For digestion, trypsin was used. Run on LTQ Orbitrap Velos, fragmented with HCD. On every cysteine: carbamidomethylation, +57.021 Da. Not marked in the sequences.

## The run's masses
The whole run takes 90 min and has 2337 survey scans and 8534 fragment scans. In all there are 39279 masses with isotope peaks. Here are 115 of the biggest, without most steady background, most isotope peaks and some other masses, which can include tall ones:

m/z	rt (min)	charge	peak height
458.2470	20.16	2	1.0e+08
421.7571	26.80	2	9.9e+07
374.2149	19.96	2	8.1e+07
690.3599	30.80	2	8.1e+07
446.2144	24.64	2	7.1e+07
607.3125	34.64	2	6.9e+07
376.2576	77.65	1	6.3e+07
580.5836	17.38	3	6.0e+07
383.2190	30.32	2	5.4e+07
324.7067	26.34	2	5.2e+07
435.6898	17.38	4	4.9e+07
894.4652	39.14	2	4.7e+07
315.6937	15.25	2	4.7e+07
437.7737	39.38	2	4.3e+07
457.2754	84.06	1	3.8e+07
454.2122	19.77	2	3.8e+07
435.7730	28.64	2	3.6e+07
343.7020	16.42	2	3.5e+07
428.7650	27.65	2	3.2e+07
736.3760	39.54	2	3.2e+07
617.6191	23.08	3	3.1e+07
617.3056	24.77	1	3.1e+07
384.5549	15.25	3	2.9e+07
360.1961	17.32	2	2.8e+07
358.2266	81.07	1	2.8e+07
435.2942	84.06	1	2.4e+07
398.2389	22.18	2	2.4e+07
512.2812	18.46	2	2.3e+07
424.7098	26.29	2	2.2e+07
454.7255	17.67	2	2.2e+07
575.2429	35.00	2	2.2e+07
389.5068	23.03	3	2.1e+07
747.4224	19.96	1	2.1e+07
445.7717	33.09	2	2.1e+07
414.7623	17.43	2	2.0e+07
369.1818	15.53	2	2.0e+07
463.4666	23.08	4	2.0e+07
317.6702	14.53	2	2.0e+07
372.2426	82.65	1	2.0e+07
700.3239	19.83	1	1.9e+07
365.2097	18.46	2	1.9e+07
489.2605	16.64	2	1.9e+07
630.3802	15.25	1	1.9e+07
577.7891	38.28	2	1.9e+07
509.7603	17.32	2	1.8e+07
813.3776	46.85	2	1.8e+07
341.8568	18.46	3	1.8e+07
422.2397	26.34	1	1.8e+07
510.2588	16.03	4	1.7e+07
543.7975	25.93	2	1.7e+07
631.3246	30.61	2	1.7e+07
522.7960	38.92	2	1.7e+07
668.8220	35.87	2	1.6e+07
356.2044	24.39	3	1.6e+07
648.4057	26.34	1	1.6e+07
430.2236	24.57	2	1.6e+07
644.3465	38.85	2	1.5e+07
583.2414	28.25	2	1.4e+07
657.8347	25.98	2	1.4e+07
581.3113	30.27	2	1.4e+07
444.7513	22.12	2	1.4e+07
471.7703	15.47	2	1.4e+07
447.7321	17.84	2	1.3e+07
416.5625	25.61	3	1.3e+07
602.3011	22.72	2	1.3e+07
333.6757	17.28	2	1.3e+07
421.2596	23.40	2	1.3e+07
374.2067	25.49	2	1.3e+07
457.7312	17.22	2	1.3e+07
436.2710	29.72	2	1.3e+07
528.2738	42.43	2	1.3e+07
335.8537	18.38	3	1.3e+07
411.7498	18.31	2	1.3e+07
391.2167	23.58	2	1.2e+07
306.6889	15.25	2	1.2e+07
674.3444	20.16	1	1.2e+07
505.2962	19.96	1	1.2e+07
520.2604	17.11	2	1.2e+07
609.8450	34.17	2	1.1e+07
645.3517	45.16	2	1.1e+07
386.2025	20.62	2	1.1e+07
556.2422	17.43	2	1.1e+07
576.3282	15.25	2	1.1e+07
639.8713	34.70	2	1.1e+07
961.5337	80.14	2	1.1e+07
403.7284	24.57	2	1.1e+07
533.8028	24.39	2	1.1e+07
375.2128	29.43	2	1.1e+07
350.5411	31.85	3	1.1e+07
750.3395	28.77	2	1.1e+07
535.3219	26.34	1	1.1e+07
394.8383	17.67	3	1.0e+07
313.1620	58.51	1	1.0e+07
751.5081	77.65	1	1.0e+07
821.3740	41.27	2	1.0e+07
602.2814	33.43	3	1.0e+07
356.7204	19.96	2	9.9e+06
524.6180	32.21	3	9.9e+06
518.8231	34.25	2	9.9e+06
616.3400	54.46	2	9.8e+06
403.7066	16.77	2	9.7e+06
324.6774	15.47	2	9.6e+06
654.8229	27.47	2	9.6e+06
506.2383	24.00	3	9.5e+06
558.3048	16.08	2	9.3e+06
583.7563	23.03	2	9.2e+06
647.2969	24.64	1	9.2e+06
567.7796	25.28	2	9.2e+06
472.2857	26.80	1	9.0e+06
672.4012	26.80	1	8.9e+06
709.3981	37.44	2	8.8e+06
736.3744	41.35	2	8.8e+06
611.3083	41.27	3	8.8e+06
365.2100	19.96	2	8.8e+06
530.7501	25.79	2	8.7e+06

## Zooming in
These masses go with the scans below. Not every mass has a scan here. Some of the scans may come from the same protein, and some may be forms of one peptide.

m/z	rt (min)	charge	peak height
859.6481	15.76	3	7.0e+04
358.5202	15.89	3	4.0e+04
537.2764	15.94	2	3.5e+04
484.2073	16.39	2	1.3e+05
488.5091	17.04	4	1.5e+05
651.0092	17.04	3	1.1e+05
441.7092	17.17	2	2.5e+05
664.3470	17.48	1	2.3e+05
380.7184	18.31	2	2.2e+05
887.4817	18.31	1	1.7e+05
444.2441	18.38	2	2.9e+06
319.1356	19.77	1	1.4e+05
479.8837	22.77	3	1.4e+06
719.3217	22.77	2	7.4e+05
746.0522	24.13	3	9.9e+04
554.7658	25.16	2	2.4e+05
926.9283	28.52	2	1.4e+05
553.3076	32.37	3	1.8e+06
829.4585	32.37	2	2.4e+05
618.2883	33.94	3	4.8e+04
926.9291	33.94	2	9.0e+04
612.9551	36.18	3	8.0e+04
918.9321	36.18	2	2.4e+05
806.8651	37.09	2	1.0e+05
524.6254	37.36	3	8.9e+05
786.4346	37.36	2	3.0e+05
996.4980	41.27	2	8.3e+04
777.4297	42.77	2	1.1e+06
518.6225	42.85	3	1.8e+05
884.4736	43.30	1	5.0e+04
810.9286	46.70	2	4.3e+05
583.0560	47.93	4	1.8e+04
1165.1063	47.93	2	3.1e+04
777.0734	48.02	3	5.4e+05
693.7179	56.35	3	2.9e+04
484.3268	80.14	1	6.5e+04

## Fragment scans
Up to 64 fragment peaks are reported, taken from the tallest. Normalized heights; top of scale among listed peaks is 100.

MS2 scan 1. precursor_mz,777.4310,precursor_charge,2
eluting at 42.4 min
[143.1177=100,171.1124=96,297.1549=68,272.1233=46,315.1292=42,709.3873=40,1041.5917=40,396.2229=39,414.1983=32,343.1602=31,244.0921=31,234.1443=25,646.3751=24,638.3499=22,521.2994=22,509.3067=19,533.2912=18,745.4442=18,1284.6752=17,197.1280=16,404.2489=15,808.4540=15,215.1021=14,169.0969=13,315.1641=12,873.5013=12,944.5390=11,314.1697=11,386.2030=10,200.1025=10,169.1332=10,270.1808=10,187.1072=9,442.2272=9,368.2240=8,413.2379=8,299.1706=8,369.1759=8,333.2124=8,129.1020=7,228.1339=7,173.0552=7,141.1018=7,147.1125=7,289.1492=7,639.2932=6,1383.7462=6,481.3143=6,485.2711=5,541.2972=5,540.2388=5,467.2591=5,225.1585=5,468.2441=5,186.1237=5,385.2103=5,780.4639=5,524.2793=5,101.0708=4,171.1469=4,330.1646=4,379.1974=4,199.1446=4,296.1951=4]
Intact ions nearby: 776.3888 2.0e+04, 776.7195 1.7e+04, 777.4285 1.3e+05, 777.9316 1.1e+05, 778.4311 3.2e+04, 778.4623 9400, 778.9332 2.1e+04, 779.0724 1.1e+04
Interpreted peaks: {"147.1125": "y1", "234.1443": "y2", "333.2124": "y3", "404.2489": "y4", "533.2912": "y5", "646.3751": "y6", "745.4442": "y7", "873.5013": "y8", "944.5390": "y9", "1041.5917": "y10", "521.2994": "y10++", "1284.6752": "y13", "1383.7462": "y14", "171.1124": "b2", "270.1808": "b3", "385.2103": "b4", "442.2272": "b5", "129.1020": "y1-H2O", "143.1177": "a2", "141.1018": "internal-AP-CO", "169.0969": "internal-AP", "171.1469": "internal-VV-CO", "173.0552": "internal-DG", "187.1072": "internal-VS", "199.1446": "internal-VV", "200.1025": "internal-AQ", "215.1021": "internal-VD", "228.1339": "internal-QV", "244.0921": "internal-DGA", "272.1233": "internal-VDG", "297.1549": "internal-PAQ", "299.1706": "internal-AQV", "314.1697": "internal-VVD", "343.1602": "internal-VDGA", "396.2229": "internal-PAQV", "413.2379": "internal-VLEA", "509.3067": "internal-PAQVL", "638.3499": "internal-PAQVLE", "101.0708": "immonium Q"}
Top candidate: AVVDGAPAQVLEAVSK 99%

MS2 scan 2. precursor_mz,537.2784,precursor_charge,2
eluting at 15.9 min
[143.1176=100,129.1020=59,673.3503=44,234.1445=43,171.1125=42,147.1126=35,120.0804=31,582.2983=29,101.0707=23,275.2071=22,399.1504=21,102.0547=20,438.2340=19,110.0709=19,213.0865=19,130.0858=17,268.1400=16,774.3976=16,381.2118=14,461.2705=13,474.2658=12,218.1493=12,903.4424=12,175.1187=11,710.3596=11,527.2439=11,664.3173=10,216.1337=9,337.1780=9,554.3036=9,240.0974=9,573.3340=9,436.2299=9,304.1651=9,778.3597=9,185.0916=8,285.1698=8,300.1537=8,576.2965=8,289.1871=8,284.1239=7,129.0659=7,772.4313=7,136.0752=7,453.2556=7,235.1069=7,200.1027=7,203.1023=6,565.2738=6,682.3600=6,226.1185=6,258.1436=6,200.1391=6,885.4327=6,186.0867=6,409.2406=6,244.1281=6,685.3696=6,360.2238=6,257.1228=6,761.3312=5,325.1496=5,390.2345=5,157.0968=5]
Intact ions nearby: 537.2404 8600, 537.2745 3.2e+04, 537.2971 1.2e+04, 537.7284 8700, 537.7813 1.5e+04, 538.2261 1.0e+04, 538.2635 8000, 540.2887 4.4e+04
Interpreted peaks: {"147.1126": "y1", "275.2071": "y2", "390.2345": "y3", "461.2705": "y4", "576.2965": "y5", "673.3503": "y6", "337.1780": "y6++", "774.3976": "y7", "903.4424": "y8", "171.1125": "b2", "300.1537": "b3", "129.1020": "y1-H2O", "130.0858": "y1-NH3", "885.4327": "y8-H2O", "143.1176": "a2", "284.1239": "internal-PDA", "399.1504": "internal-PDAD", "527.2439": "internal-PDADK", "102.0547": "immonium E"}
Top candidate: GLETPDADKK 99%

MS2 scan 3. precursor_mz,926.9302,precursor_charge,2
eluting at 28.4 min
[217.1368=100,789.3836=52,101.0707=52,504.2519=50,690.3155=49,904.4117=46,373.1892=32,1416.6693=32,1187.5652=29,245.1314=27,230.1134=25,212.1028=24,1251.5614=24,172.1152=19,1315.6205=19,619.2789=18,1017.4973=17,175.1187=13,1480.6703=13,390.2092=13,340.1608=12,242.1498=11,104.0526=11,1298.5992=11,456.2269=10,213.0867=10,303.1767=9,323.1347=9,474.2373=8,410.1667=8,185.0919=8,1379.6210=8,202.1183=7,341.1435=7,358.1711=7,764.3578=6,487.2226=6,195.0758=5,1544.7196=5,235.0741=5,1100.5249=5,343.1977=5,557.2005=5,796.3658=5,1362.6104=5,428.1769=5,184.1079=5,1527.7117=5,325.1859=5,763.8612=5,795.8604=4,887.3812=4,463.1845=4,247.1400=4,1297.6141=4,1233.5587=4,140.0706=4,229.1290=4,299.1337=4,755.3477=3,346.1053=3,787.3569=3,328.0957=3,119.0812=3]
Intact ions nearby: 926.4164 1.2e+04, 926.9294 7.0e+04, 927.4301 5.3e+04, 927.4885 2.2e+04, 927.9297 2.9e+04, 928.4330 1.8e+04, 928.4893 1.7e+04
Interpreted peaks: {"175.1187": "y1", "303.1767": "y3", "390.2092": "y4", "504.2519": "y5", "619.2789": "y6", "690.3155": "y7", "789.3836": "y8", "904.4117": "y9", "1017.4973": "y10", "1251.5614": "y12", "1379.6210": "y13", "1480.6703": "y14", "245.1314": "b2", "373.1892": "b3", "474.2373": "b4", "229.1290": "y2-NH3", "487.2226": "y5-NH3", "887.3812": "y9-NH3", "1100.5249": "y11-CH4SO", "1187.5652": "y12-CH4SO", "1233.5587": "y12-H2O", "1315.6205": "y13-CH4SO", "1416.6693": "y14-CH4SO", "1544.7196": "y15-CH4SO", "795.8604": "y15-H2O++", "456.2269": "b4-H2O", "217.1368": "a2", "202.1183": "internal-QT-CO", "212.1028": "internal-QT-H2O", "230.1134": "internal-QT", "235.0741": "internal-SM(+15.99)", "242.1498": "internal-IQ", "325.1859": "internal-IQT-H2O", "340.1608": "internal-QTQ-H2O", "343.1977": "internal-IQT", "358.1711": "internal-QTQ", "463.1845": "internal-SM(+15.99)LD", "101.0707": "immonium Q", "104.0526": "immonium M", "796.3658": "y15-H2O++ isotope"}
Top candidate: MIQTQSM(+15.99)LDVADNSGAR 99%

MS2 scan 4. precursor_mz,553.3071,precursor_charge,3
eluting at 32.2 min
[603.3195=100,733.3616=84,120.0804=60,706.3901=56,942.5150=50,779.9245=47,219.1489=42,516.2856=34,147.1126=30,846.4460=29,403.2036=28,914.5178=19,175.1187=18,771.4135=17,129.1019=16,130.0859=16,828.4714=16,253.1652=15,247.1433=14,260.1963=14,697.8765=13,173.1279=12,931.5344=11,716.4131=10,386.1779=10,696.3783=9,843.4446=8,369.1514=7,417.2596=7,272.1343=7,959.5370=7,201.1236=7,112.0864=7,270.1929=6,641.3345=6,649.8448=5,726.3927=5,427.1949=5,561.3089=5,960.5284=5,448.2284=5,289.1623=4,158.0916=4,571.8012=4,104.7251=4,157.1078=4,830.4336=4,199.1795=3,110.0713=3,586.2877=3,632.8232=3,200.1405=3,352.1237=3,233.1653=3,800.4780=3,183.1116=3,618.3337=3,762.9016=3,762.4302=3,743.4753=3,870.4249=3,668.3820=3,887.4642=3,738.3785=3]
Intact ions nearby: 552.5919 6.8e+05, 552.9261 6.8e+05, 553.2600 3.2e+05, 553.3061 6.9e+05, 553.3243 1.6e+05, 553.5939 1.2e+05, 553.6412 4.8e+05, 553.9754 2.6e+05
Interpreted peaks: {"175.1187": "y1", "289.1623": "y2", "403.2036": "y3", "516.2856": "y4", "603.3195": "y5", "887.4642": "y8", "571.8012": "y11++", "649.8448": "y12++", "706.3901": "y13++", "779.9245": "y14++", "247.1433": "b2", "828.4714": "b8", "942.5150": "b9", "157.1078": "y1-H2O", "158.0916": "y1-NH3", "272.1343": "y2-NH3", "386.1779": "y3-NH3", "586.2877": "y5-NH3", "641.3345": "y12-NH3++", "697.8765": "y13-NH3++", "771.4135": "y14-NH3++", "219.1489": "a2", "800.4780": "a8", "914.5178": "a9", "173.1279": "internal-IS-CO", "183.1116": "internal-IS-H2O", "201.1236": "internal-IS", "270.1929": "internal-LR", "417.2596": "internal-FLR", "427.1949": "internal-PGTGN", "112.0864": "immonium R-NH3", "120.0804": "immonium F"}
Top candidate: VFLRPGTGNISINNR 99%

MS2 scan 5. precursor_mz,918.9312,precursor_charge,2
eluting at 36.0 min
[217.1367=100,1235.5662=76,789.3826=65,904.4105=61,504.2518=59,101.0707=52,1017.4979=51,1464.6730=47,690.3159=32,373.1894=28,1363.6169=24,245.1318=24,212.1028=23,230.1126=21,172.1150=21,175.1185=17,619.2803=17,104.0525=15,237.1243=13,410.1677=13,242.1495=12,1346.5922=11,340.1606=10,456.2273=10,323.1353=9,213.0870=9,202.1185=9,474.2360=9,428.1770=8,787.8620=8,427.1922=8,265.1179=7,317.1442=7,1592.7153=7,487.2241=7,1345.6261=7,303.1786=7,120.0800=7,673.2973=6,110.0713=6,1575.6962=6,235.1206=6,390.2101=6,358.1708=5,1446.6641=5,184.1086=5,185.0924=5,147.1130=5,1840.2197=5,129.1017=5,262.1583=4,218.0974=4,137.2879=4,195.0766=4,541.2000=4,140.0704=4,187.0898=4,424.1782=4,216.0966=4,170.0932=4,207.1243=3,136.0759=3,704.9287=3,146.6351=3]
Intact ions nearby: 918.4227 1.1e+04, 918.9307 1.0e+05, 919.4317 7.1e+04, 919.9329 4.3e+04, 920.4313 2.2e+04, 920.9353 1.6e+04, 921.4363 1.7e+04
Compared with scan 3, the neutral mass is about 16.00 Da lighter. Recurring here: that scan's y3, y4, y5, y6, y7, y8, y9 and y10. Shifted by that mass: scan 3's y12 to 1235.5662, y13 to 1363.6169, y14 to 1464.6730.
Interpreted peaks: {"175.1185": "y1", "303.1786": "y3", "390.2101": "y4", "504.2518": "y5", "619.2803": "y6", "690.3159": "y7", "789.3826": "y8", "904.4105": "y9", "1017.4979": "y10", "1235.5662": "y12", "1363.6169": "y13", "1464.6730": "y14", "245.1318": "b2", "373.1894": "b3", "474.2360": "b4", "487.2241": "y5-NH3", "1345.6261": "y13-H2O", "1346.5922": "y13-NH3", "1446.6641": "y14-H2O", "1575.6962": "y15-NH3", "787.8620": "y15-H2O++", "456.2273": "b4-H2O", "217.1367": "a2", "202.1185": "internal-QT-CO", "212.1028": "internal-QT-H2O", "216.0966": "internal-QS", "230.1126": "internal-QT", "242.1495": "internal-IQ", "317.1442": "internal-TQS", "340.1606": "internal-QTQ-H2O", "358.1708": "internal-QTQ", "101.0707": "immonium Q", "104.0525": "immonium M"}
Top candidate: MIQTQSMLDVADNSGAR 99%

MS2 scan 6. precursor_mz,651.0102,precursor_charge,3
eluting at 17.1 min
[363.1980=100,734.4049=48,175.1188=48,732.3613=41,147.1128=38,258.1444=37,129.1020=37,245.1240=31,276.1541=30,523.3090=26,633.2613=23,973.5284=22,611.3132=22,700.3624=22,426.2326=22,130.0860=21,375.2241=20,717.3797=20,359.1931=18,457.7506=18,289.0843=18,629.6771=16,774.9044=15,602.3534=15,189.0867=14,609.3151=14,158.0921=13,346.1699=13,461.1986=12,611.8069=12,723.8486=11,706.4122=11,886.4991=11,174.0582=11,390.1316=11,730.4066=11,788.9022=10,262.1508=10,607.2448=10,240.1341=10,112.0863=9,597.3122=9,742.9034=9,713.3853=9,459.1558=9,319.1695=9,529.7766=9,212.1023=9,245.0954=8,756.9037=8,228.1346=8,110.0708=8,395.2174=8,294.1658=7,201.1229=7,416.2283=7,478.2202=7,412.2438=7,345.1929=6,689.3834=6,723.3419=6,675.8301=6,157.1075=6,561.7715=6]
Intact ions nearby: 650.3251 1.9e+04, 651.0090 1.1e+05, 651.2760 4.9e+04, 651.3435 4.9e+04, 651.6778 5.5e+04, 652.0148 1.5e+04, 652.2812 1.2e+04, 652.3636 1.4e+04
Interpreted peaks: {"147.1128": "y1", "276.1541": "y2", "375.2241": "y3", "602.3534": "y6", "730.4066": "y7", "886.4991": "y9", "973.5284": "y10", "609.3151": "y12++", "294.1658": "b2", "395.2174": "b3", "523.3090": "b4", "734.4049": "b6", "416.2283": "b7++", "561.7715": "b10++", "611.3132": "b11++", "732.3613": "b14++", "788.9022": "b15++", "129.1020": "y1-H2O", "130.0860": "y1-NH3", "258.1444": "y2-H2O", "713.3853": "y7-NH3", "717.3797": "b6-NH3", "359.1931": "b6-NH3++", "723.8486": "b14-NH3++", "706.4122": "a6", "629.6771": "p-CH4SO+++", "212.1023": "internal-PN", "228.1346": "internal-VQ", "245.0954": "internal-PM(+15.99)", "110.0708": "immonium H", "112.0863": "immonium R-NH3"}
Top candidate: RHTKPNPM(+15.99)SGVQGGIVEK 99%

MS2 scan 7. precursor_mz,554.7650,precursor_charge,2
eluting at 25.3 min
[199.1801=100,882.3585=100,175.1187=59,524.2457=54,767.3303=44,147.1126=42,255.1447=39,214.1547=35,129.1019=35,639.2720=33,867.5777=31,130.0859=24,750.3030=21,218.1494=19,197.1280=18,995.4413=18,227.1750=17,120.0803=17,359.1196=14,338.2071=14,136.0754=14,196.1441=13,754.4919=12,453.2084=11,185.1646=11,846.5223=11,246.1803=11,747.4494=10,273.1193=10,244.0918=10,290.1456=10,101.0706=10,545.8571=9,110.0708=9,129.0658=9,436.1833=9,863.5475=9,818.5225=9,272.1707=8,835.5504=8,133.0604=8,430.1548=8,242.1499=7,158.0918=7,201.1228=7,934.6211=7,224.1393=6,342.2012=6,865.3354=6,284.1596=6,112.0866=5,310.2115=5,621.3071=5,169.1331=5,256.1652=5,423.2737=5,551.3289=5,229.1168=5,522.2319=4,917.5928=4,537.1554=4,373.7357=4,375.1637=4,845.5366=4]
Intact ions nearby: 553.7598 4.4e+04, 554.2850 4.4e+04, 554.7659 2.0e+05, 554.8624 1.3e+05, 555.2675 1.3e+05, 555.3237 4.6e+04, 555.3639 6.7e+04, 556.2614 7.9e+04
Interpreted peaks: {"175.1187": "y1", "290.1456": "y2", "453.2084": "y3", "524.2457": "y4", "639.2720": "y5", "767.3303": "y6", "882.3585": "y7", "995.4413": "y8", "227.1750": "b2", "342.2012": "b3", "158.0918": "y1-NH3", "273.1193": "y2-NH3", "436.1833": "y3-NH3", "750.3030": "y6-NH3", "375.1637": "y6-H2O++", "865.3354": "y7-NH3", "199.1801": "a2", "201.1228": "internal-LD-CO", "229.1168": "internal-LD", "244.0918": "internal-DQ", "359.1196": "internal-DQD", "430.1548": "internal-DQDA", "101.0706": "immonium Q", "112.0866": "immonium R-NH3", "136.0754": "immonium Y"}
Top candidate: LLDQDAYDR 99%

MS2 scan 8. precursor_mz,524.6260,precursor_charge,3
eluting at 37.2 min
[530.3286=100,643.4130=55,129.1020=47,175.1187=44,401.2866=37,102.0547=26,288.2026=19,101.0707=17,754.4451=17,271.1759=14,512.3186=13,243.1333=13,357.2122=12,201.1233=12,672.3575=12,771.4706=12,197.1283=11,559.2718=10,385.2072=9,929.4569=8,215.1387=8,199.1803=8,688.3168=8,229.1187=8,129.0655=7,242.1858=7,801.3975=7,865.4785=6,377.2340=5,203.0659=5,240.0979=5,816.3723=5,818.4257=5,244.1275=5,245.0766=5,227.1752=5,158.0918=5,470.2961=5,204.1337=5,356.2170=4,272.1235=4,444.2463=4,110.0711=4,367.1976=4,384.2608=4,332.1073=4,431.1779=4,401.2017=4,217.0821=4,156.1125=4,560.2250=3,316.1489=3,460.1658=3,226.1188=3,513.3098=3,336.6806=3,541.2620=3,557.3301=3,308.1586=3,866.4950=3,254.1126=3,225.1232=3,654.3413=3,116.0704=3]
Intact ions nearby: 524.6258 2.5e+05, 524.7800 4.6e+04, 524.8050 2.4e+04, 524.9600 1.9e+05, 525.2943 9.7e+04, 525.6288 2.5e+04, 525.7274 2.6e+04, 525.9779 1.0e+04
Interpreted peaks: {"175.1187": "y1", "288.2026": "y2", "401.2866": "y3", "530.3286": "y4", "643.4130": "y5", "771.4706": "y6", "242.1858": "b2", "357.2122": "b3", "470.2961": "b4", "557.3301": "b5", "672.3575": "b6", "336.6806": "b6++", "801.3975": "b7", "401.2017": "b7++", "929.4569": "b8", "158.0918": "y1-NH3", "271.1759": "y2-NH3", "384.2608": "y3-NH3", "512.3186": "y4-H2O", "754.4451": "y6-NH3", "377.2340": "y6-H2O++", "654.3413": "b6-H2O", "199.1803": "internal-LL-CO", "201.1233": "internal-LS", "203.0659": "internal-SD", "215.1387": "internal-IE-CO", "217.0821": "internal-DE-CO", "225.1232": "internal-IE-H2O", "227.1752": "internal-LL", "229.1187": "internal-DL", "243.1333": "internal-IE", "244.1275": "internal-KD", "245.0766": "internal-DE", "316.1489": "internal-DLS", "332.1073": "internal-SDE", "356.2170": "internal-IEL", "431.1779": "internal-DLSD", "444.2463": "internal-KDLS", "460.1658": "internal-SDEQ", "101.0707": "immonium Q", "102.0547": "immonium E"}
Top candidate: IKDLSDEQIELLR 98%

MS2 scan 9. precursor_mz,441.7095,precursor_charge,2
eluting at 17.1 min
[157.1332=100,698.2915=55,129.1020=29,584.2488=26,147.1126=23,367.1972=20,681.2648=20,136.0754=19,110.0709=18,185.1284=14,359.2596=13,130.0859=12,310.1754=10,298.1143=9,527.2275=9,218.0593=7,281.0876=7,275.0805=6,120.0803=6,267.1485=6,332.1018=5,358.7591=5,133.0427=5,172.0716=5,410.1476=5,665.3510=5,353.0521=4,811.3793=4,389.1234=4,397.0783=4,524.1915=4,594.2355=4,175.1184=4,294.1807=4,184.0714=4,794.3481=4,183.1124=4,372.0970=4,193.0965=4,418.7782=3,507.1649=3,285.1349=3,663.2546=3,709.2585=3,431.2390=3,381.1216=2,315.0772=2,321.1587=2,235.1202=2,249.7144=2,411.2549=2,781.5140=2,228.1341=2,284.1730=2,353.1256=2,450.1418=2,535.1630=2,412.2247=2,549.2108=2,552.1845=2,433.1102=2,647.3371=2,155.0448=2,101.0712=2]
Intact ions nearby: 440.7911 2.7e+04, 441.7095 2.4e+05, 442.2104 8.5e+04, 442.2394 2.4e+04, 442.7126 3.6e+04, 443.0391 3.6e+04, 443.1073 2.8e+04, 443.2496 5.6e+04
Interpreted peaks: {"147.1126": "y1", "310.1754": "y2", "367.1972": "y3", "527.2275": "y4", "584.2488": "y5", "698.2915": "y6", "811.3793": "y7", "185.1284": "b2", "129.1020": "y1-H2O", "130.0859": "y1-NH3", "681.2648": "y6-NH3", "794.3481": "y7-NH3", "157.1332": "a2", "172.0716": "internal-NG", "218.0593": "internal-GC", "228.1341": "internal-LN", "275.0805": "internal-GCG", "332.1018": "internal-NGC", "381.1216": "internal-CGY", "389.1234": "internal-NGCG", "133.0427": "immonium C(cam)", "136.0754": "immonium Y"}
Top candidate: ALNGCGYK 99%

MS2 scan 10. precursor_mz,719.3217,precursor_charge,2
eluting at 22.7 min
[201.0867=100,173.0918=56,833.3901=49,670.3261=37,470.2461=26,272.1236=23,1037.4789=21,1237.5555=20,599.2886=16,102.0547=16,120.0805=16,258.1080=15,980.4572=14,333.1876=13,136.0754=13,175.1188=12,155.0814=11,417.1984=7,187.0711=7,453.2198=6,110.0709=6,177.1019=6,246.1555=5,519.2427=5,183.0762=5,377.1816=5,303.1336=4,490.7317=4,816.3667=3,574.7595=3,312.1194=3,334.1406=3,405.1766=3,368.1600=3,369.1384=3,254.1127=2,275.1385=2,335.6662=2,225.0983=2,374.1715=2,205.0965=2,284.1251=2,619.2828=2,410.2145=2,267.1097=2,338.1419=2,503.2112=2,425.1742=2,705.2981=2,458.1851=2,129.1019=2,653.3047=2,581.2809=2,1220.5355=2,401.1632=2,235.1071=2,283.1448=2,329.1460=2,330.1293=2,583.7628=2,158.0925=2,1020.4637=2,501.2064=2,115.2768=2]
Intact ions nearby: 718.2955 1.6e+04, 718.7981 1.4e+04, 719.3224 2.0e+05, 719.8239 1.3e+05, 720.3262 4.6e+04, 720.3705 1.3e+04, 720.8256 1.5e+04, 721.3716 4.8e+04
Interpreted peaks: {"175.1188": "y1", "246.1555": "y2", "333.1876": "y3", "470.2461": "y4", "599.2886": "y5", "670.3261": "y6", "335.6662": "y6++", "833.3901": "y7", "417.1984": "y7++", "980.4572": "y8", "490.7317": "y8++", "1037.4789": "y9", "519.2427": "y9++", "583.7628": "y10++", "1237.5555": "y11", "619.2828": "y11++", "201.0867": "b2", "272.1236": "b3", "401.1632": "b4", "458.1851": "b5", "158.0925": "y1-NH3", "453.2198": "y4-NH3", "581.2809": "y5-H2O", "653.3047": "y6-NH3", "816.3667": "y7-NH3", "574.7595": "y10-H2O++", "1220.5355": "y11-NH3", "183.0762": "b2-H2O", "254.1127": "b3-H2O", "173.0918": "a2", "177.1019": "internal-GF-CO", "187.0711": "internal-EG", "205.0965": "internal-GF", "225.0983": "internal-HS", "235.1071": "internal-YA", "258.1080": "internal-AEG", "267.1097": "internal-EH", "312.1194": "internal-EAE-H2O", "330.1293": "internal-EAE", "334.1406": "internal-EGF", "368.1600": "internal-GFY", "405.1766": "internal-AEGF", "425.1742": "internal-AEHS", "501.2064": "internal-YAEH", "102.0547": "immonium E", "110.0709": "immonium H", "120.0805": "immonium F", "136.0754": "immonium Y"}
Top candidate: AEAEGFYAEHSAR 99%

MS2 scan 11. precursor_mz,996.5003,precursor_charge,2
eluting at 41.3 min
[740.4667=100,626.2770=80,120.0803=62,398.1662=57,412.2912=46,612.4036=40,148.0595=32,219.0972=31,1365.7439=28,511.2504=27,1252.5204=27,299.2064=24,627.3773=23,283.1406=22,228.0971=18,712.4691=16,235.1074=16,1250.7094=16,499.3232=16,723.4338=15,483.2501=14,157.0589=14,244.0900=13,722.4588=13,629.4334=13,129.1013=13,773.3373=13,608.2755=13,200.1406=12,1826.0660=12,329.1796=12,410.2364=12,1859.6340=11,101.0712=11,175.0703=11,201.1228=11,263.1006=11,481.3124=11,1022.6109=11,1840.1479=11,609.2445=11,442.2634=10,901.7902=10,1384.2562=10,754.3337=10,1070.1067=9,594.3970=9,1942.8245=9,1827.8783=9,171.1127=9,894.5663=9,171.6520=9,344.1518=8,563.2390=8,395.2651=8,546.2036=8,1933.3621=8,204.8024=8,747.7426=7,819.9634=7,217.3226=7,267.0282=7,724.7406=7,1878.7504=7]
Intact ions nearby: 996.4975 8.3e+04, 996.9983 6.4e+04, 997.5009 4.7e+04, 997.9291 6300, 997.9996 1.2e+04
Interpreted peaks: {"148.0595": "y1", "219.0972": "y2", "1252.5204": "y12", "200.1406": "b2", "299.2064": "b3", "412.2912": "b4", "499.3232": "b5", "612.4036": "b6", "740.4667": "b7", "1022.6109": "b10", "1250.7094": "b12", "1365.7439": "b13", "609.2445": "y6-H2O", "395.2651": "b4-NH3", "481.3124": "b5-H2O", "594.3970": "b6-H2O", "722.4588": "b7-H2O", "723.4338": "b7-NH3", "1827.8783": "b18-NH3", "712.4691": "a7", "157.0589": "internal-SS-H2O", "171.1127": "internal-AV", "175.0703": "internal-SS", "201.1228": "internal-IS", "235.1074": "internal-FS", "263.1006": "internal-DF", "283.1406": "internal-QPG", "329.1796": "internal-SLQ", "398.1662": "internal-PGQD", "442.2634": "internal-ISLQ", "511.2504": "internal-PGQDL", "626.2770": "internal-PGQDLD", "101.0712": "immonium Q", "120.0803": "immonium F"}
Top candidate: KAVISLQPGQDLDFSSSAE 99%

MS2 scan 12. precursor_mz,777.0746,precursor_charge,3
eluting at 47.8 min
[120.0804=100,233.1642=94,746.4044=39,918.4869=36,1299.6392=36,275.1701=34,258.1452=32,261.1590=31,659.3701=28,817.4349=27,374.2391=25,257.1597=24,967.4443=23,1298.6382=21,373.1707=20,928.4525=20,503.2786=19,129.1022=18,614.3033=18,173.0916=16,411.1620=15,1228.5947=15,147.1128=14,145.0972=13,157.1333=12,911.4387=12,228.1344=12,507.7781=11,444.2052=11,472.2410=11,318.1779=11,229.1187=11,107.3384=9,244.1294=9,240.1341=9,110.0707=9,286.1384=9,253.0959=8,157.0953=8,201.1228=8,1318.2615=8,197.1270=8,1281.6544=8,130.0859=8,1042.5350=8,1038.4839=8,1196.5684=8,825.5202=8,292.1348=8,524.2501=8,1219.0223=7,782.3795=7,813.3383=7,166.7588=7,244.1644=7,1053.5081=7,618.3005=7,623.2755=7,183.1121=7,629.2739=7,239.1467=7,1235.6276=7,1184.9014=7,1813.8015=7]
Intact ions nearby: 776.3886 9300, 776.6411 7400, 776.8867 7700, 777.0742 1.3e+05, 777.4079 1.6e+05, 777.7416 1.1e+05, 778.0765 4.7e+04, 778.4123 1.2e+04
Interpreted peaks: {"147.1128": "y1", "275.1701": "y2", "374.2391": "y3", "503.2786": "y4", "659.3701": "y6", "746.4044": "y7", "817.4349": "y8", "918.4869": "y9", "261.1590": "b2", "318.1779": "b3", "928.4525": "b9", "614.3033": "b12++", "1298.6382": "b13", "129.1022": "y1-H2O", "130.0859": "y1-NH3", "257.1597": "y2-H2O", "258.1452": "y2-NH3", "507.7781": "y10-NH3++", "233.1642": "a2", "145.0972": "internal-TA-CO", "157.0953": "internal-GV", "173.0916": "internal-TA", "183.1121": "internal-SI-H2O", "201.1228": "internal-SI", "228.1344": "internal-VQ", "229.1187": "internal-DI", "244.1294": "internal-SGV", "286.1384": "internal-GVE", "373.1707": "internal-SGVE", "411.1620": "internal-GTHD", "110.0707": "immonium H", "120.0804": "immonium F"}
Top candidate: LFGSIGTHDIADALTASGVEVQK 99%

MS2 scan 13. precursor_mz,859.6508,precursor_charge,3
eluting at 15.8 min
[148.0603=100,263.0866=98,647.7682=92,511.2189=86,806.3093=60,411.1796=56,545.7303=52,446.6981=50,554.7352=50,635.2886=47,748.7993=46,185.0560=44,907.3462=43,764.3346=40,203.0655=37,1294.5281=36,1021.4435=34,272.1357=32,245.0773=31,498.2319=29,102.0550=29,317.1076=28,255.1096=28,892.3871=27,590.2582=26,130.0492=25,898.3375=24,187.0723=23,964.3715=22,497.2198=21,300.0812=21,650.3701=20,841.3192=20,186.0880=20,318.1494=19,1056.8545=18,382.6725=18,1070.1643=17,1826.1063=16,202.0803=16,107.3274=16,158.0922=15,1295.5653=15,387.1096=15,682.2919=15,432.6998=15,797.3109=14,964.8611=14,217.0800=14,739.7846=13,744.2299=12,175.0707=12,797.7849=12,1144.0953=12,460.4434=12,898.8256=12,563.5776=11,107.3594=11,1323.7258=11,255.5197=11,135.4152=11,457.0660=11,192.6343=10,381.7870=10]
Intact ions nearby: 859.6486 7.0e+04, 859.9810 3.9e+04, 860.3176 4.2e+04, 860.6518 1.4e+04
Interpreted peaks: none
Top candidate: unknown

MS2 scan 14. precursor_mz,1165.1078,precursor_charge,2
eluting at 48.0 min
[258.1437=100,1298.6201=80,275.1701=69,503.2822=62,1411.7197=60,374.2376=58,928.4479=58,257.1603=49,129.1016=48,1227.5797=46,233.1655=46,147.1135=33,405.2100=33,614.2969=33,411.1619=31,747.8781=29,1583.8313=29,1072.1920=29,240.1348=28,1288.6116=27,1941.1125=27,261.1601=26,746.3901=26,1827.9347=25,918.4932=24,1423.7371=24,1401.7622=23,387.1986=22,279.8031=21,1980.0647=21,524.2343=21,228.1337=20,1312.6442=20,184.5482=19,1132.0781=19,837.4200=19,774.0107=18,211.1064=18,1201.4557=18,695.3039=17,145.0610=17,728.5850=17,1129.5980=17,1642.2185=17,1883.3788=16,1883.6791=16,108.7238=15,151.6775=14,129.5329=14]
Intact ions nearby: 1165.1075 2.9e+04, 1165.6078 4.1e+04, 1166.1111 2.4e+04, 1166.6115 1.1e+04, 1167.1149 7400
Same neutral mass as scan 12, at another charge and at about the same time. Shared peaks include that scan's b12++, b13, y1, y2, y3, y4, y7 and y9.
Interpreted peaks: {"147.1135": "y1", "275.1701": "y2", "374.2376": "y3", "503.2822": "y4", "746.3901": "y7", "918.4932": "y9", "1401.7622": "y14", "261.1601": "b2", "405.2100": "b4", "928.4479": "b9", "1227.5797": "b12", "614.2969": "b12++", "1298.6201": "b13", "1411.7197": "b14", "1583.8313": "b16", "129.1016": "y1-H2O", "257.1603": "y2-H2O", "258.1437": "y2-NH3", "387.1986": "b4-H2O", "747.8781": "b15-H2O++", "233.1655": "a2", "145.0610": "internal-GS", "228.1337": "internal-VQ", "411.1619": "internal-GTHD"}
Top candidate: LFGSIGTHDIADALTASGVEVQK 99%

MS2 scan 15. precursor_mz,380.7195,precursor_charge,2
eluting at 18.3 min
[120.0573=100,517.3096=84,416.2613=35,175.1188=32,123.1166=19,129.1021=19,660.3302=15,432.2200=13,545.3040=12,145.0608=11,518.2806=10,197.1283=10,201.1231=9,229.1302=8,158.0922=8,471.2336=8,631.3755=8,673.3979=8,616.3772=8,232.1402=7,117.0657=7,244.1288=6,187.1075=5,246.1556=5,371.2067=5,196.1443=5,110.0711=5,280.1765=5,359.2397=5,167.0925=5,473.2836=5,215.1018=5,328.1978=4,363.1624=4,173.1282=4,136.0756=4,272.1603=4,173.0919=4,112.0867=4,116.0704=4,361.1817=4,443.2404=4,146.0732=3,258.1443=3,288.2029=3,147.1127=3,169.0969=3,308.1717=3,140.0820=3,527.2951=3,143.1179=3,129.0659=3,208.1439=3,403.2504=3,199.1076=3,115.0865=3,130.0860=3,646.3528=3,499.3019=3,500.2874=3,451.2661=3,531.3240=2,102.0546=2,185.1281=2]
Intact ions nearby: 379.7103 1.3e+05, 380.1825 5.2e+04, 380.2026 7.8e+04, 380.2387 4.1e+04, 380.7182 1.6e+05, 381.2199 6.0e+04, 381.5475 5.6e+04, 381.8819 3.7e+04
Interpreted peaks: {"175.1188": "y1", "246.1556": "y2", "359.2397": "y3", "416.2613": "y4", "517.3096": "y5", "616.3772": "y6", "673.3979": "y7", "145.0608": "b2", "244.1288": "b3", "158.0922": "y1-NH3", "229.1302": "y2-NH3", "499.3019": "y5-H2O", "500.2874": "y5-NH3", "328.1978": "y7-H2O++", "117.0657": "a2", "258.1443": "internal-GVT", "272.1603": "internal-TGI", "112.0867": "immonium R-NH3"}
Top candidate: SGVTGIAR 99%

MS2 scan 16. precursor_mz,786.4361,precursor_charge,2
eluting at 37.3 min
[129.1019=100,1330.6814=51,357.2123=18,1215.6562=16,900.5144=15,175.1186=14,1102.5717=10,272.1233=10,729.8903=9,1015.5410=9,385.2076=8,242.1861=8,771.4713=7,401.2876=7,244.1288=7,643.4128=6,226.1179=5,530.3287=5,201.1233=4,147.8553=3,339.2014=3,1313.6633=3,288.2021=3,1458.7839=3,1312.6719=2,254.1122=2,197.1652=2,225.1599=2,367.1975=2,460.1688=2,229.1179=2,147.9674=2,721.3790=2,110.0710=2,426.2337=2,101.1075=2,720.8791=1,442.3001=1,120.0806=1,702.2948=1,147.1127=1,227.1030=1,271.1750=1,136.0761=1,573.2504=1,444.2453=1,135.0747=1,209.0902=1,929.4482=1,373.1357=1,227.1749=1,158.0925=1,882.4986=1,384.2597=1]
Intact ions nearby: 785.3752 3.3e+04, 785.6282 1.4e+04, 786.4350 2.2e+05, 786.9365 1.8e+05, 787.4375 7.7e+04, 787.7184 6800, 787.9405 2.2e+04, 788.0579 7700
The same neutral mass as scan 8, at another charge and at about the same time. The peaks in common include scan 8's b3, b8, y1, y2, y3, y4, y5 and y6.
Interpreted peaks: {"175.1186": "y1", "288.2021": "y2", "401.2876": "y3", "530.3287": "y4", "643.4128": "y5", "771.4713": "y6", "900.5144": "y7", "1015.5410": "y8", "1102.5717": "y9", "1215.6562": "y10", "1330.6814": "y11", "1458.7839": "y12", "729.8903": "y12++", "242.1861": "b2", "357.2123": "b3", "929.4482": "b8", "158.0925": "y1-NH3", "271.1750": "y2-NH3", "384.2597": "y3-NH3", "882.4986": "y7-H2O", "1312.6719": "y11-H2O", "1313.6633": "y11-NH3", "721.3790": "y12-NH3++", "225.1599": "b2-NH3", "339.2014": "b3-H2O", "201.1233": "internal-LS", "227.1749": "internal-LL", "229.1179": "internal-DL", "244.1288": "internal-KD", "373.1357": "internal-DEQ", "444.2453": "internal-KDLS", "460.1688": "internal-SDEQ", "101.1075": "immonium K"}
Top candidate: IKDLSDEQIELLR 99%

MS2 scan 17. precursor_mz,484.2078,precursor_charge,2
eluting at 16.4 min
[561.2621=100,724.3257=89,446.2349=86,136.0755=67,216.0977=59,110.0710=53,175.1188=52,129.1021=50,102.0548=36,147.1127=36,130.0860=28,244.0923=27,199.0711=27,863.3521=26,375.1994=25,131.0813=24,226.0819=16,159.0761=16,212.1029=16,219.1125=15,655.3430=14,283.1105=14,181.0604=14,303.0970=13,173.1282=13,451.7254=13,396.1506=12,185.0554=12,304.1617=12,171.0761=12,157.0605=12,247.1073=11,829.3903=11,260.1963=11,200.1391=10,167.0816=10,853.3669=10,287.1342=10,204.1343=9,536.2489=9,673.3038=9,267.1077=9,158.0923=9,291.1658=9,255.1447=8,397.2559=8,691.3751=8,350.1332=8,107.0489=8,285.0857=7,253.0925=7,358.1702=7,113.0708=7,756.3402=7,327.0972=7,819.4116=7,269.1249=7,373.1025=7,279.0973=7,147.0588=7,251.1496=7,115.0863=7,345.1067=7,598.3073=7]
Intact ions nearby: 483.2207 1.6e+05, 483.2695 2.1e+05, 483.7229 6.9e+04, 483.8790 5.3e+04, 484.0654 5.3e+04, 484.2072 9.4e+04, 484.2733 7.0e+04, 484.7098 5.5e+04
Interpreted peaks: {"175.1188": "y1", "304.1617": "y2", "375.1994": "y3", "446.2349": "y4", "561.2621": "y5", "724.3257": "y6", "853.3669": "y7", "244.0923": "b2", "158.0923": "y1-NH3", "287.1342": "y2-NH3", "358.1702": "y3-NH3", "226.0819": "b2-H2O", "216.0977": "a2", "279.0973": "internal-YD", "350.1332": "internal-YDA", "102.0548": "immonium E", "136.0755": "immonium Y"}
Top candidate: NEYDAAER 99%

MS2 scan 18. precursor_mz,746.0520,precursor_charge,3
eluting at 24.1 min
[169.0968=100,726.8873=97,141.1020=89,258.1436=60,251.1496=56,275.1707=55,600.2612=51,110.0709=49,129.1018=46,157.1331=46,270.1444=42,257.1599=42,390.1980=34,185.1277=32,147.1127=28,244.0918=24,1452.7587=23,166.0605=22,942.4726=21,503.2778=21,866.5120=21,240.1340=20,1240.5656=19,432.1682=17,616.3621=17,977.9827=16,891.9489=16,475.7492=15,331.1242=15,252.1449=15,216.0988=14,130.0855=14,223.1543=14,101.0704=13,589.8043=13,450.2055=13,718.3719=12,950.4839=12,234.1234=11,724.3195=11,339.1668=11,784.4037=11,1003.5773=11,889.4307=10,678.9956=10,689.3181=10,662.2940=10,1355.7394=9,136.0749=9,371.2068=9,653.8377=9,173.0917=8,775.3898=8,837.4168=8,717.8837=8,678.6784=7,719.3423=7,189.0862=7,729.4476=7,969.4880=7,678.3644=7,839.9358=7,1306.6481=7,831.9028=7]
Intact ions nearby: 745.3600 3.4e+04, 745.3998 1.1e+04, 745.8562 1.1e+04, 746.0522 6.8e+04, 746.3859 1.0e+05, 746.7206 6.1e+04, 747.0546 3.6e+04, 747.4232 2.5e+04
Interpreted peaks: none
Top candidate: no confident match

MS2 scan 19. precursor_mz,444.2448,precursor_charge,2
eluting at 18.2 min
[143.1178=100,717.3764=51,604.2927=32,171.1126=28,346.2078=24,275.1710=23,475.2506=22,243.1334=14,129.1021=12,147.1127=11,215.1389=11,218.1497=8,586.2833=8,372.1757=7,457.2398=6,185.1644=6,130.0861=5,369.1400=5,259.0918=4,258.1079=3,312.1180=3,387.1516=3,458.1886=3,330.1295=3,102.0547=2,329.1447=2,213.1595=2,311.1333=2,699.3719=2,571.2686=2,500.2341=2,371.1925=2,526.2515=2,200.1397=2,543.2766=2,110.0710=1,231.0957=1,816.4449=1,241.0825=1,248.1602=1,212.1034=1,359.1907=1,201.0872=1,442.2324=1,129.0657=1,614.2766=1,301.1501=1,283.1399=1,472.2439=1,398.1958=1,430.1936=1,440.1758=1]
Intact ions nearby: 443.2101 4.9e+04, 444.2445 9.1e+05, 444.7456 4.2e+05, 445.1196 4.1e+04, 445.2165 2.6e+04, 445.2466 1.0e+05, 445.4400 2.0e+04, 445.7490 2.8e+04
Interpreted peaks: {"147.1127": "y1", "218.1497": "y2", "275.1710": "y3", "346.2078": "y4", "475.2506": "y5", "604.2927": "y6", "717.3764": "y7", "359.1907": "y7++", "816.4449": "y8", "171.1126": "b2", "129.1021": "y1-H2O", "130.0861": "y1-NH3", "200.1397": "y2-H2O", "457.2398": "y5-H2O", "586.2833": "y6-H2O", "699.3719": "y7-H2O", "143.1178": "a2", "129.0657": "internal-AG", "185.1644": "internal-VL-CO", "201.0872": "internal-EA", "213.1595": "internal-VL", "215.1389": "internal-LE-CO", "231.0957": "internal-EE-CO", "241.0825": "internal-EE-H2O", "243.1334": "internal-LE", "258.1079": "internal-EAG", "259.0918": "internal-EE", "312.1180": "internal-EEA-H2O", "329.1447": "internal-EAGA", "330.1295": "internal-EEA", "372.1757": "internal-LEE", "387.1516": "internal-EEAG", "102.0547": "immonium E"}
Top candidate: AVLEEAGAK 99%

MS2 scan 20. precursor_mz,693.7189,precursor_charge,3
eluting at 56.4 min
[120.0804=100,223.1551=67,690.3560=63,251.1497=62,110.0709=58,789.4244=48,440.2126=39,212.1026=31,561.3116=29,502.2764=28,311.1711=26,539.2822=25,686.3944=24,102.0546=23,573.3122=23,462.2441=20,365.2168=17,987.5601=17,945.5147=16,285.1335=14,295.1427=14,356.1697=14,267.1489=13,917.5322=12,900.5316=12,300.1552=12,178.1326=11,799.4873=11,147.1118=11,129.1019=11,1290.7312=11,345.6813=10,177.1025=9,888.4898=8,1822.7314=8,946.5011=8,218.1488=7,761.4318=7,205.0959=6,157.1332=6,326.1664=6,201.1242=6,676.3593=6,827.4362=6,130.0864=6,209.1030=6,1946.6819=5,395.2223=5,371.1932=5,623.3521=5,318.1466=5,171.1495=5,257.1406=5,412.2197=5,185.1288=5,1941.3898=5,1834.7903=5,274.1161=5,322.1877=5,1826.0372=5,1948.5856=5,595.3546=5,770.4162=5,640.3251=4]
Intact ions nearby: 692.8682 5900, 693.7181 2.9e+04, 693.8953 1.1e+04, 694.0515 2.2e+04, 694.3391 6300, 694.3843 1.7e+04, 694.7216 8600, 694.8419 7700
Interpreted peaks: {"147.1118": "y1", "218.1488": "y2", "365.2168": "y3", "502.2764": "y4", "573.3122": "y5", "686.3944": "y6", "799.4873": "y7", "900.5316": "y8", "987.5601": "y9", "1290.7312": "y12", "251.1497": "b2", "462.2441": "b4", "561.3116": "b5", "690.3560": "b6", "345.6813": "b6++", "789.4244": "b7", "888.4898": "b8", "945.5147": "b9", "129.1019": "y1-H2O", "130.0864": "y1-NH3", "201.1242": "y2-NH3", "223.1551": "a2", "761.4318": "a7", "157.1332": "internal-LA-CO", "177.1025": "internal-GF-CO", "185.1288": "internal-LA", "205.0959": "internal-GF", "209.1030": "internal-AH", "212.1026": "internal-PN", "257.1406": "internal-HF-CO", "285.1335": "internal-HF", "311.1711": "internal-PNV", "322.1877": "internal-LAH", "356.1697": "internal-AHF", "440.2126": "internal-PNVE", "539.2822": "internal-PNVEV", "102.0546": "immonium E", "110.0709": "immonium H", "120.0804": "immonium F"}
Top candidate: HLPNVEVVGFSTLLAHFAK 99%

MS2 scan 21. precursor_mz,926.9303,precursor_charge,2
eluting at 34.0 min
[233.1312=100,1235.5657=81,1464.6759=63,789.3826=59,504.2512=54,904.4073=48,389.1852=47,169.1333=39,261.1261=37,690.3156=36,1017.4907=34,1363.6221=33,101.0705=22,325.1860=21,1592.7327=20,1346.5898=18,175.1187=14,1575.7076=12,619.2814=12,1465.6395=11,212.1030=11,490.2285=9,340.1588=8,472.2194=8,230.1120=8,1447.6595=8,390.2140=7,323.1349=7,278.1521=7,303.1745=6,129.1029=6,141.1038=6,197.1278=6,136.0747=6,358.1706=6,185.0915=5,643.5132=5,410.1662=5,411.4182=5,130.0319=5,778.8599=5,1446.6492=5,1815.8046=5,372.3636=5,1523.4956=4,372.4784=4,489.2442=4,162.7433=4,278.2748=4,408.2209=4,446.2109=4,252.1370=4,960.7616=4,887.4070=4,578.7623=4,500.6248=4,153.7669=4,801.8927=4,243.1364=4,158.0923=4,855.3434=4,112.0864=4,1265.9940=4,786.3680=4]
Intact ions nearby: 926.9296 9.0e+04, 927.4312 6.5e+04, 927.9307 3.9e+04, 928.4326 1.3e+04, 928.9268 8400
The same precursor as scan 3, but 6 min later. A modification may sit on another residue here, which would move the fragments between the two sites. Shared peaks include that scan's y3, y4, y5, y6, y7, y8, y9 and y10.
Interpreted peaks: {"175.1187": "y1", "303.1745": "y3", "390.2140": "y4", "504.2512": "y5", "619.2814": "y6", "690.3156": "y7", "789.3826": "y8", "904.4073": "y9", "1017.4907": "y10", "1235.5657": "y12", "1363.6221": "y13", "1464.6759": "y14", "1592.7327": "y15", "261.1261": "b2", "389.1852": "b3", "490.2285": "b4", "158.0923": "y1-NH3", "1346.5898": "y13-NH3", "1447.6595": "y14-NH3", "1575.7076": "y15-NH3", "197.1278": "b2-CH4SO", "325.1860": "b3-CH4SO", "472.2194": "b4-H2O", "233.1312": "a2", "212.1030": "internal-QT-H2O", "230.1120": "internal-QT", "340.1588": "internal-QTQ-H2O", "358.1706": "internal-QTQ", "101.0705": "immonium Q", "112.0864": "immonium R-NH3"}
Top candidate: M(+15.99)IQTQSMLDVADNSGAR 99%

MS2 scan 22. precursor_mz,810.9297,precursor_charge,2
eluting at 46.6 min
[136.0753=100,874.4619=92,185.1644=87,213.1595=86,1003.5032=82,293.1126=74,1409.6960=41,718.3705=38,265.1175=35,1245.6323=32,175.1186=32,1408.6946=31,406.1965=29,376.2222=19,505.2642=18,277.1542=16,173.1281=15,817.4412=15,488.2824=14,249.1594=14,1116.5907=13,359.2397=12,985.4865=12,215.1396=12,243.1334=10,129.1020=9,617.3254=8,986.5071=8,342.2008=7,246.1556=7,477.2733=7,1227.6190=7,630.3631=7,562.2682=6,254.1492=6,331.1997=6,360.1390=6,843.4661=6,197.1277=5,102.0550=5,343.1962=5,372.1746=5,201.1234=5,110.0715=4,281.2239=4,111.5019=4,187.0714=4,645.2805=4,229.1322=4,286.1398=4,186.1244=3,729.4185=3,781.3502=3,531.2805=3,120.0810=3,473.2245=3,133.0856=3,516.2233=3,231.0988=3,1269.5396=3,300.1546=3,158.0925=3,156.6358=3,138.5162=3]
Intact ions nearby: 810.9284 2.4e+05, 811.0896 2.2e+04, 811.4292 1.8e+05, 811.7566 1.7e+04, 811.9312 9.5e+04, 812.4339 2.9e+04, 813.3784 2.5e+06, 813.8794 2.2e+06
Interpreted peaks: {"175.1186": "y1", "246.1556": "y2", "359.2397": "y3", "488.2824": "y4", "718.3705": "y6", "817.4412": "y7", "874.4619": "y8", "1003.5032": "y9", "1116.5907": "y10", "1245.6323": "y11", "1408.6946": "y12", "213.1595": "b2", "376.2222": "b3", "505.2642": "b4", "158.0925": "y1-NH3", "229.1322": "y2-NH3", "985.4865": "y9-H2O", "1227.6190": "y11-H2O", "185.1644": "a2", "477.2733": "a4", "187.0714": "internal-EG", "215.1396": "internal-EI-CO", "231.0988": "internal-SE(+14.02)", "243.1334": "internal-EI", "249.1594": "internal-LY-CO", "265.1175": "internal-YE-CO", "277.1542": "internal-LY", "286.1398": "internal-EGV", "293.1126": "internal-YE", "300.1546": "internal-IEG", "360.1390": "internal-SE(+14.02)E", "372.1746": "internal-EIE", "406.1965": "internal-LYE", "473.2245": "internal-SE(+14.02)EL", "102.0550": "immonium E", "136.0753": "immonium Y", "1409.6960": "y12 isotope"}
Top candidate: VLYEIEGVSE(+14.02)ELAR 45%

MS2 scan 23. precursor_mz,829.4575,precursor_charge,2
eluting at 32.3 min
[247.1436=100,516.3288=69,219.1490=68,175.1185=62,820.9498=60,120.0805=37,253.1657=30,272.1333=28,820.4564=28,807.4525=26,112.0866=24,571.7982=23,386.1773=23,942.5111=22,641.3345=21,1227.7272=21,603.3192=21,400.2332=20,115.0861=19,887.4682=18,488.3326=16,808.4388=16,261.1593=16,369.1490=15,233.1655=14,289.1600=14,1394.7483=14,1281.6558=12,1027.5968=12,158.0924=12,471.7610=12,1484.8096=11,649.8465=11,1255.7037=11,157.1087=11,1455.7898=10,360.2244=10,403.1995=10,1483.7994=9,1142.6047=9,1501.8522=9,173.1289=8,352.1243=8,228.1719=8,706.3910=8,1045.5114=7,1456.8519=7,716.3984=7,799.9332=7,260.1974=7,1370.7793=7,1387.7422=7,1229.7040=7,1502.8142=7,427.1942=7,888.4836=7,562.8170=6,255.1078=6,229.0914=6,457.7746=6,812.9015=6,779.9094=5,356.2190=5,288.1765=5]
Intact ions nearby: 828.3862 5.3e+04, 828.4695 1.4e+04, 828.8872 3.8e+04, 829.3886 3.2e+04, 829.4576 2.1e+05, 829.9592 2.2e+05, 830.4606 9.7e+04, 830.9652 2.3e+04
Same neutral mass as scan 4, at another charge and at about the same time. Shared peaks include that scan's y1, y2, y3, y5, y8, y11++, y12++ and y13++.
Interpreted peaks: {"175.1185": "y1", "289.1600": "y2", "403.1995": "y3", "603.3192": "y5", "716.3984": "y6", "887.4682": "y8", "571.7982": "y11++", "649.8465": "y12++", "706.3910": "y13++", "247.1436": "b2", "360.2244": "b3", "516.3288": "b4", "942.5111": "b9", "471.7610": "b9++", "1255.7037": "b12", "1483.7994": "b14", "157.1087": "y1-H2O", "158.0924": "y1-NH3", "272.1333": "y2-NH3", "386.1773": "y3-NH3", "1281.6558": "y12-NH3", "641.3345": "y12-NH3++", "1394.7483": "y13-NH3", "562.8170": "b11-H2O++", "219.1490": "a2", "488.3326": "a4", "820.4564": "p-H2O++", "820.9498": "p-NH3++", "229.0914": "internal-NN", "233.1655": "internal-FL-CO", "261.1593": "internal-FL", "427.1942": "internal-PGTGN", "112.0866": "immonium R-NH3", "120.0805": "immonium F", "1484.8096": "b14 isotope"}
Top candidate: VFLRPGTGNISINNR 99%

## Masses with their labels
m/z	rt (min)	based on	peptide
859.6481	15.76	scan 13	no label
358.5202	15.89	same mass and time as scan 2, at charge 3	GLETPDADKK
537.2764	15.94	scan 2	GLETPDADKK
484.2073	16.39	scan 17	NEYDAAER
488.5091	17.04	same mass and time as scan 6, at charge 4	RHTKPNPM(+15.99)SGVQGGIVEK
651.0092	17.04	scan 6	RHTKPNPM(+15.99)SGVQGGIVEK
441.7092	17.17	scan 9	ALNGCGYK
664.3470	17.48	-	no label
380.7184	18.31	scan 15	SGVTGIAR
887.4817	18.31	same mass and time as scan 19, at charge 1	AVLEEAGAK
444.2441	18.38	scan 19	AVLEEAGAK
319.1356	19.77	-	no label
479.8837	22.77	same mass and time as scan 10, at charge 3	AEAEGFYAEHSAR
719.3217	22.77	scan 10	AEAEGFYAEHSAR
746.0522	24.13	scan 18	no label
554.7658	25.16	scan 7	LLDQDAYDR
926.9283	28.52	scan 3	MIQTQSM(+15.99)LDVADNSGAR
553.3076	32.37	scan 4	VFLRPGTGNISINNR
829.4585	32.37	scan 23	VFLRPGTGNISINNR
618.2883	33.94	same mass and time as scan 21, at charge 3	M(+15.99)IQTQSMLDVADNSGAR
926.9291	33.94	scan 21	M(+15.99)IQTQSMLDVADNSGAR
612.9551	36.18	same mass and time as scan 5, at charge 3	MIQTQSMLDVADNSGAR
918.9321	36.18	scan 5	MIQTQSMLDVADNSGAR
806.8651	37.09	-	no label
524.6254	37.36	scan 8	IKDLSDEQIELLR
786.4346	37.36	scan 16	IKDLSDEQIELLR
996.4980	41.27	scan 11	KAVISLQPGQDLDFSSSAE
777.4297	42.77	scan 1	AVVDGAPAQVLEAVSK
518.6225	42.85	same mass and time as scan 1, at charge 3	AVVDGAPAQVLEAVSK
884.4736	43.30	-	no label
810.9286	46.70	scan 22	VLYEIEGVSE(+14.02)ELAR (only a guess)
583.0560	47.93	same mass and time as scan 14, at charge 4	LFGSIGTHDIADALTASGVEVQK
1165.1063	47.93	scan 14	LFGSIGTHDIADALTASGVEVQK
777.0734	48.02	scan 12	LFGSIGTHDIADALTASGVEVQK
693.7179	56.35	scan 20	HLPNVEVVGFSTLLAHFAK
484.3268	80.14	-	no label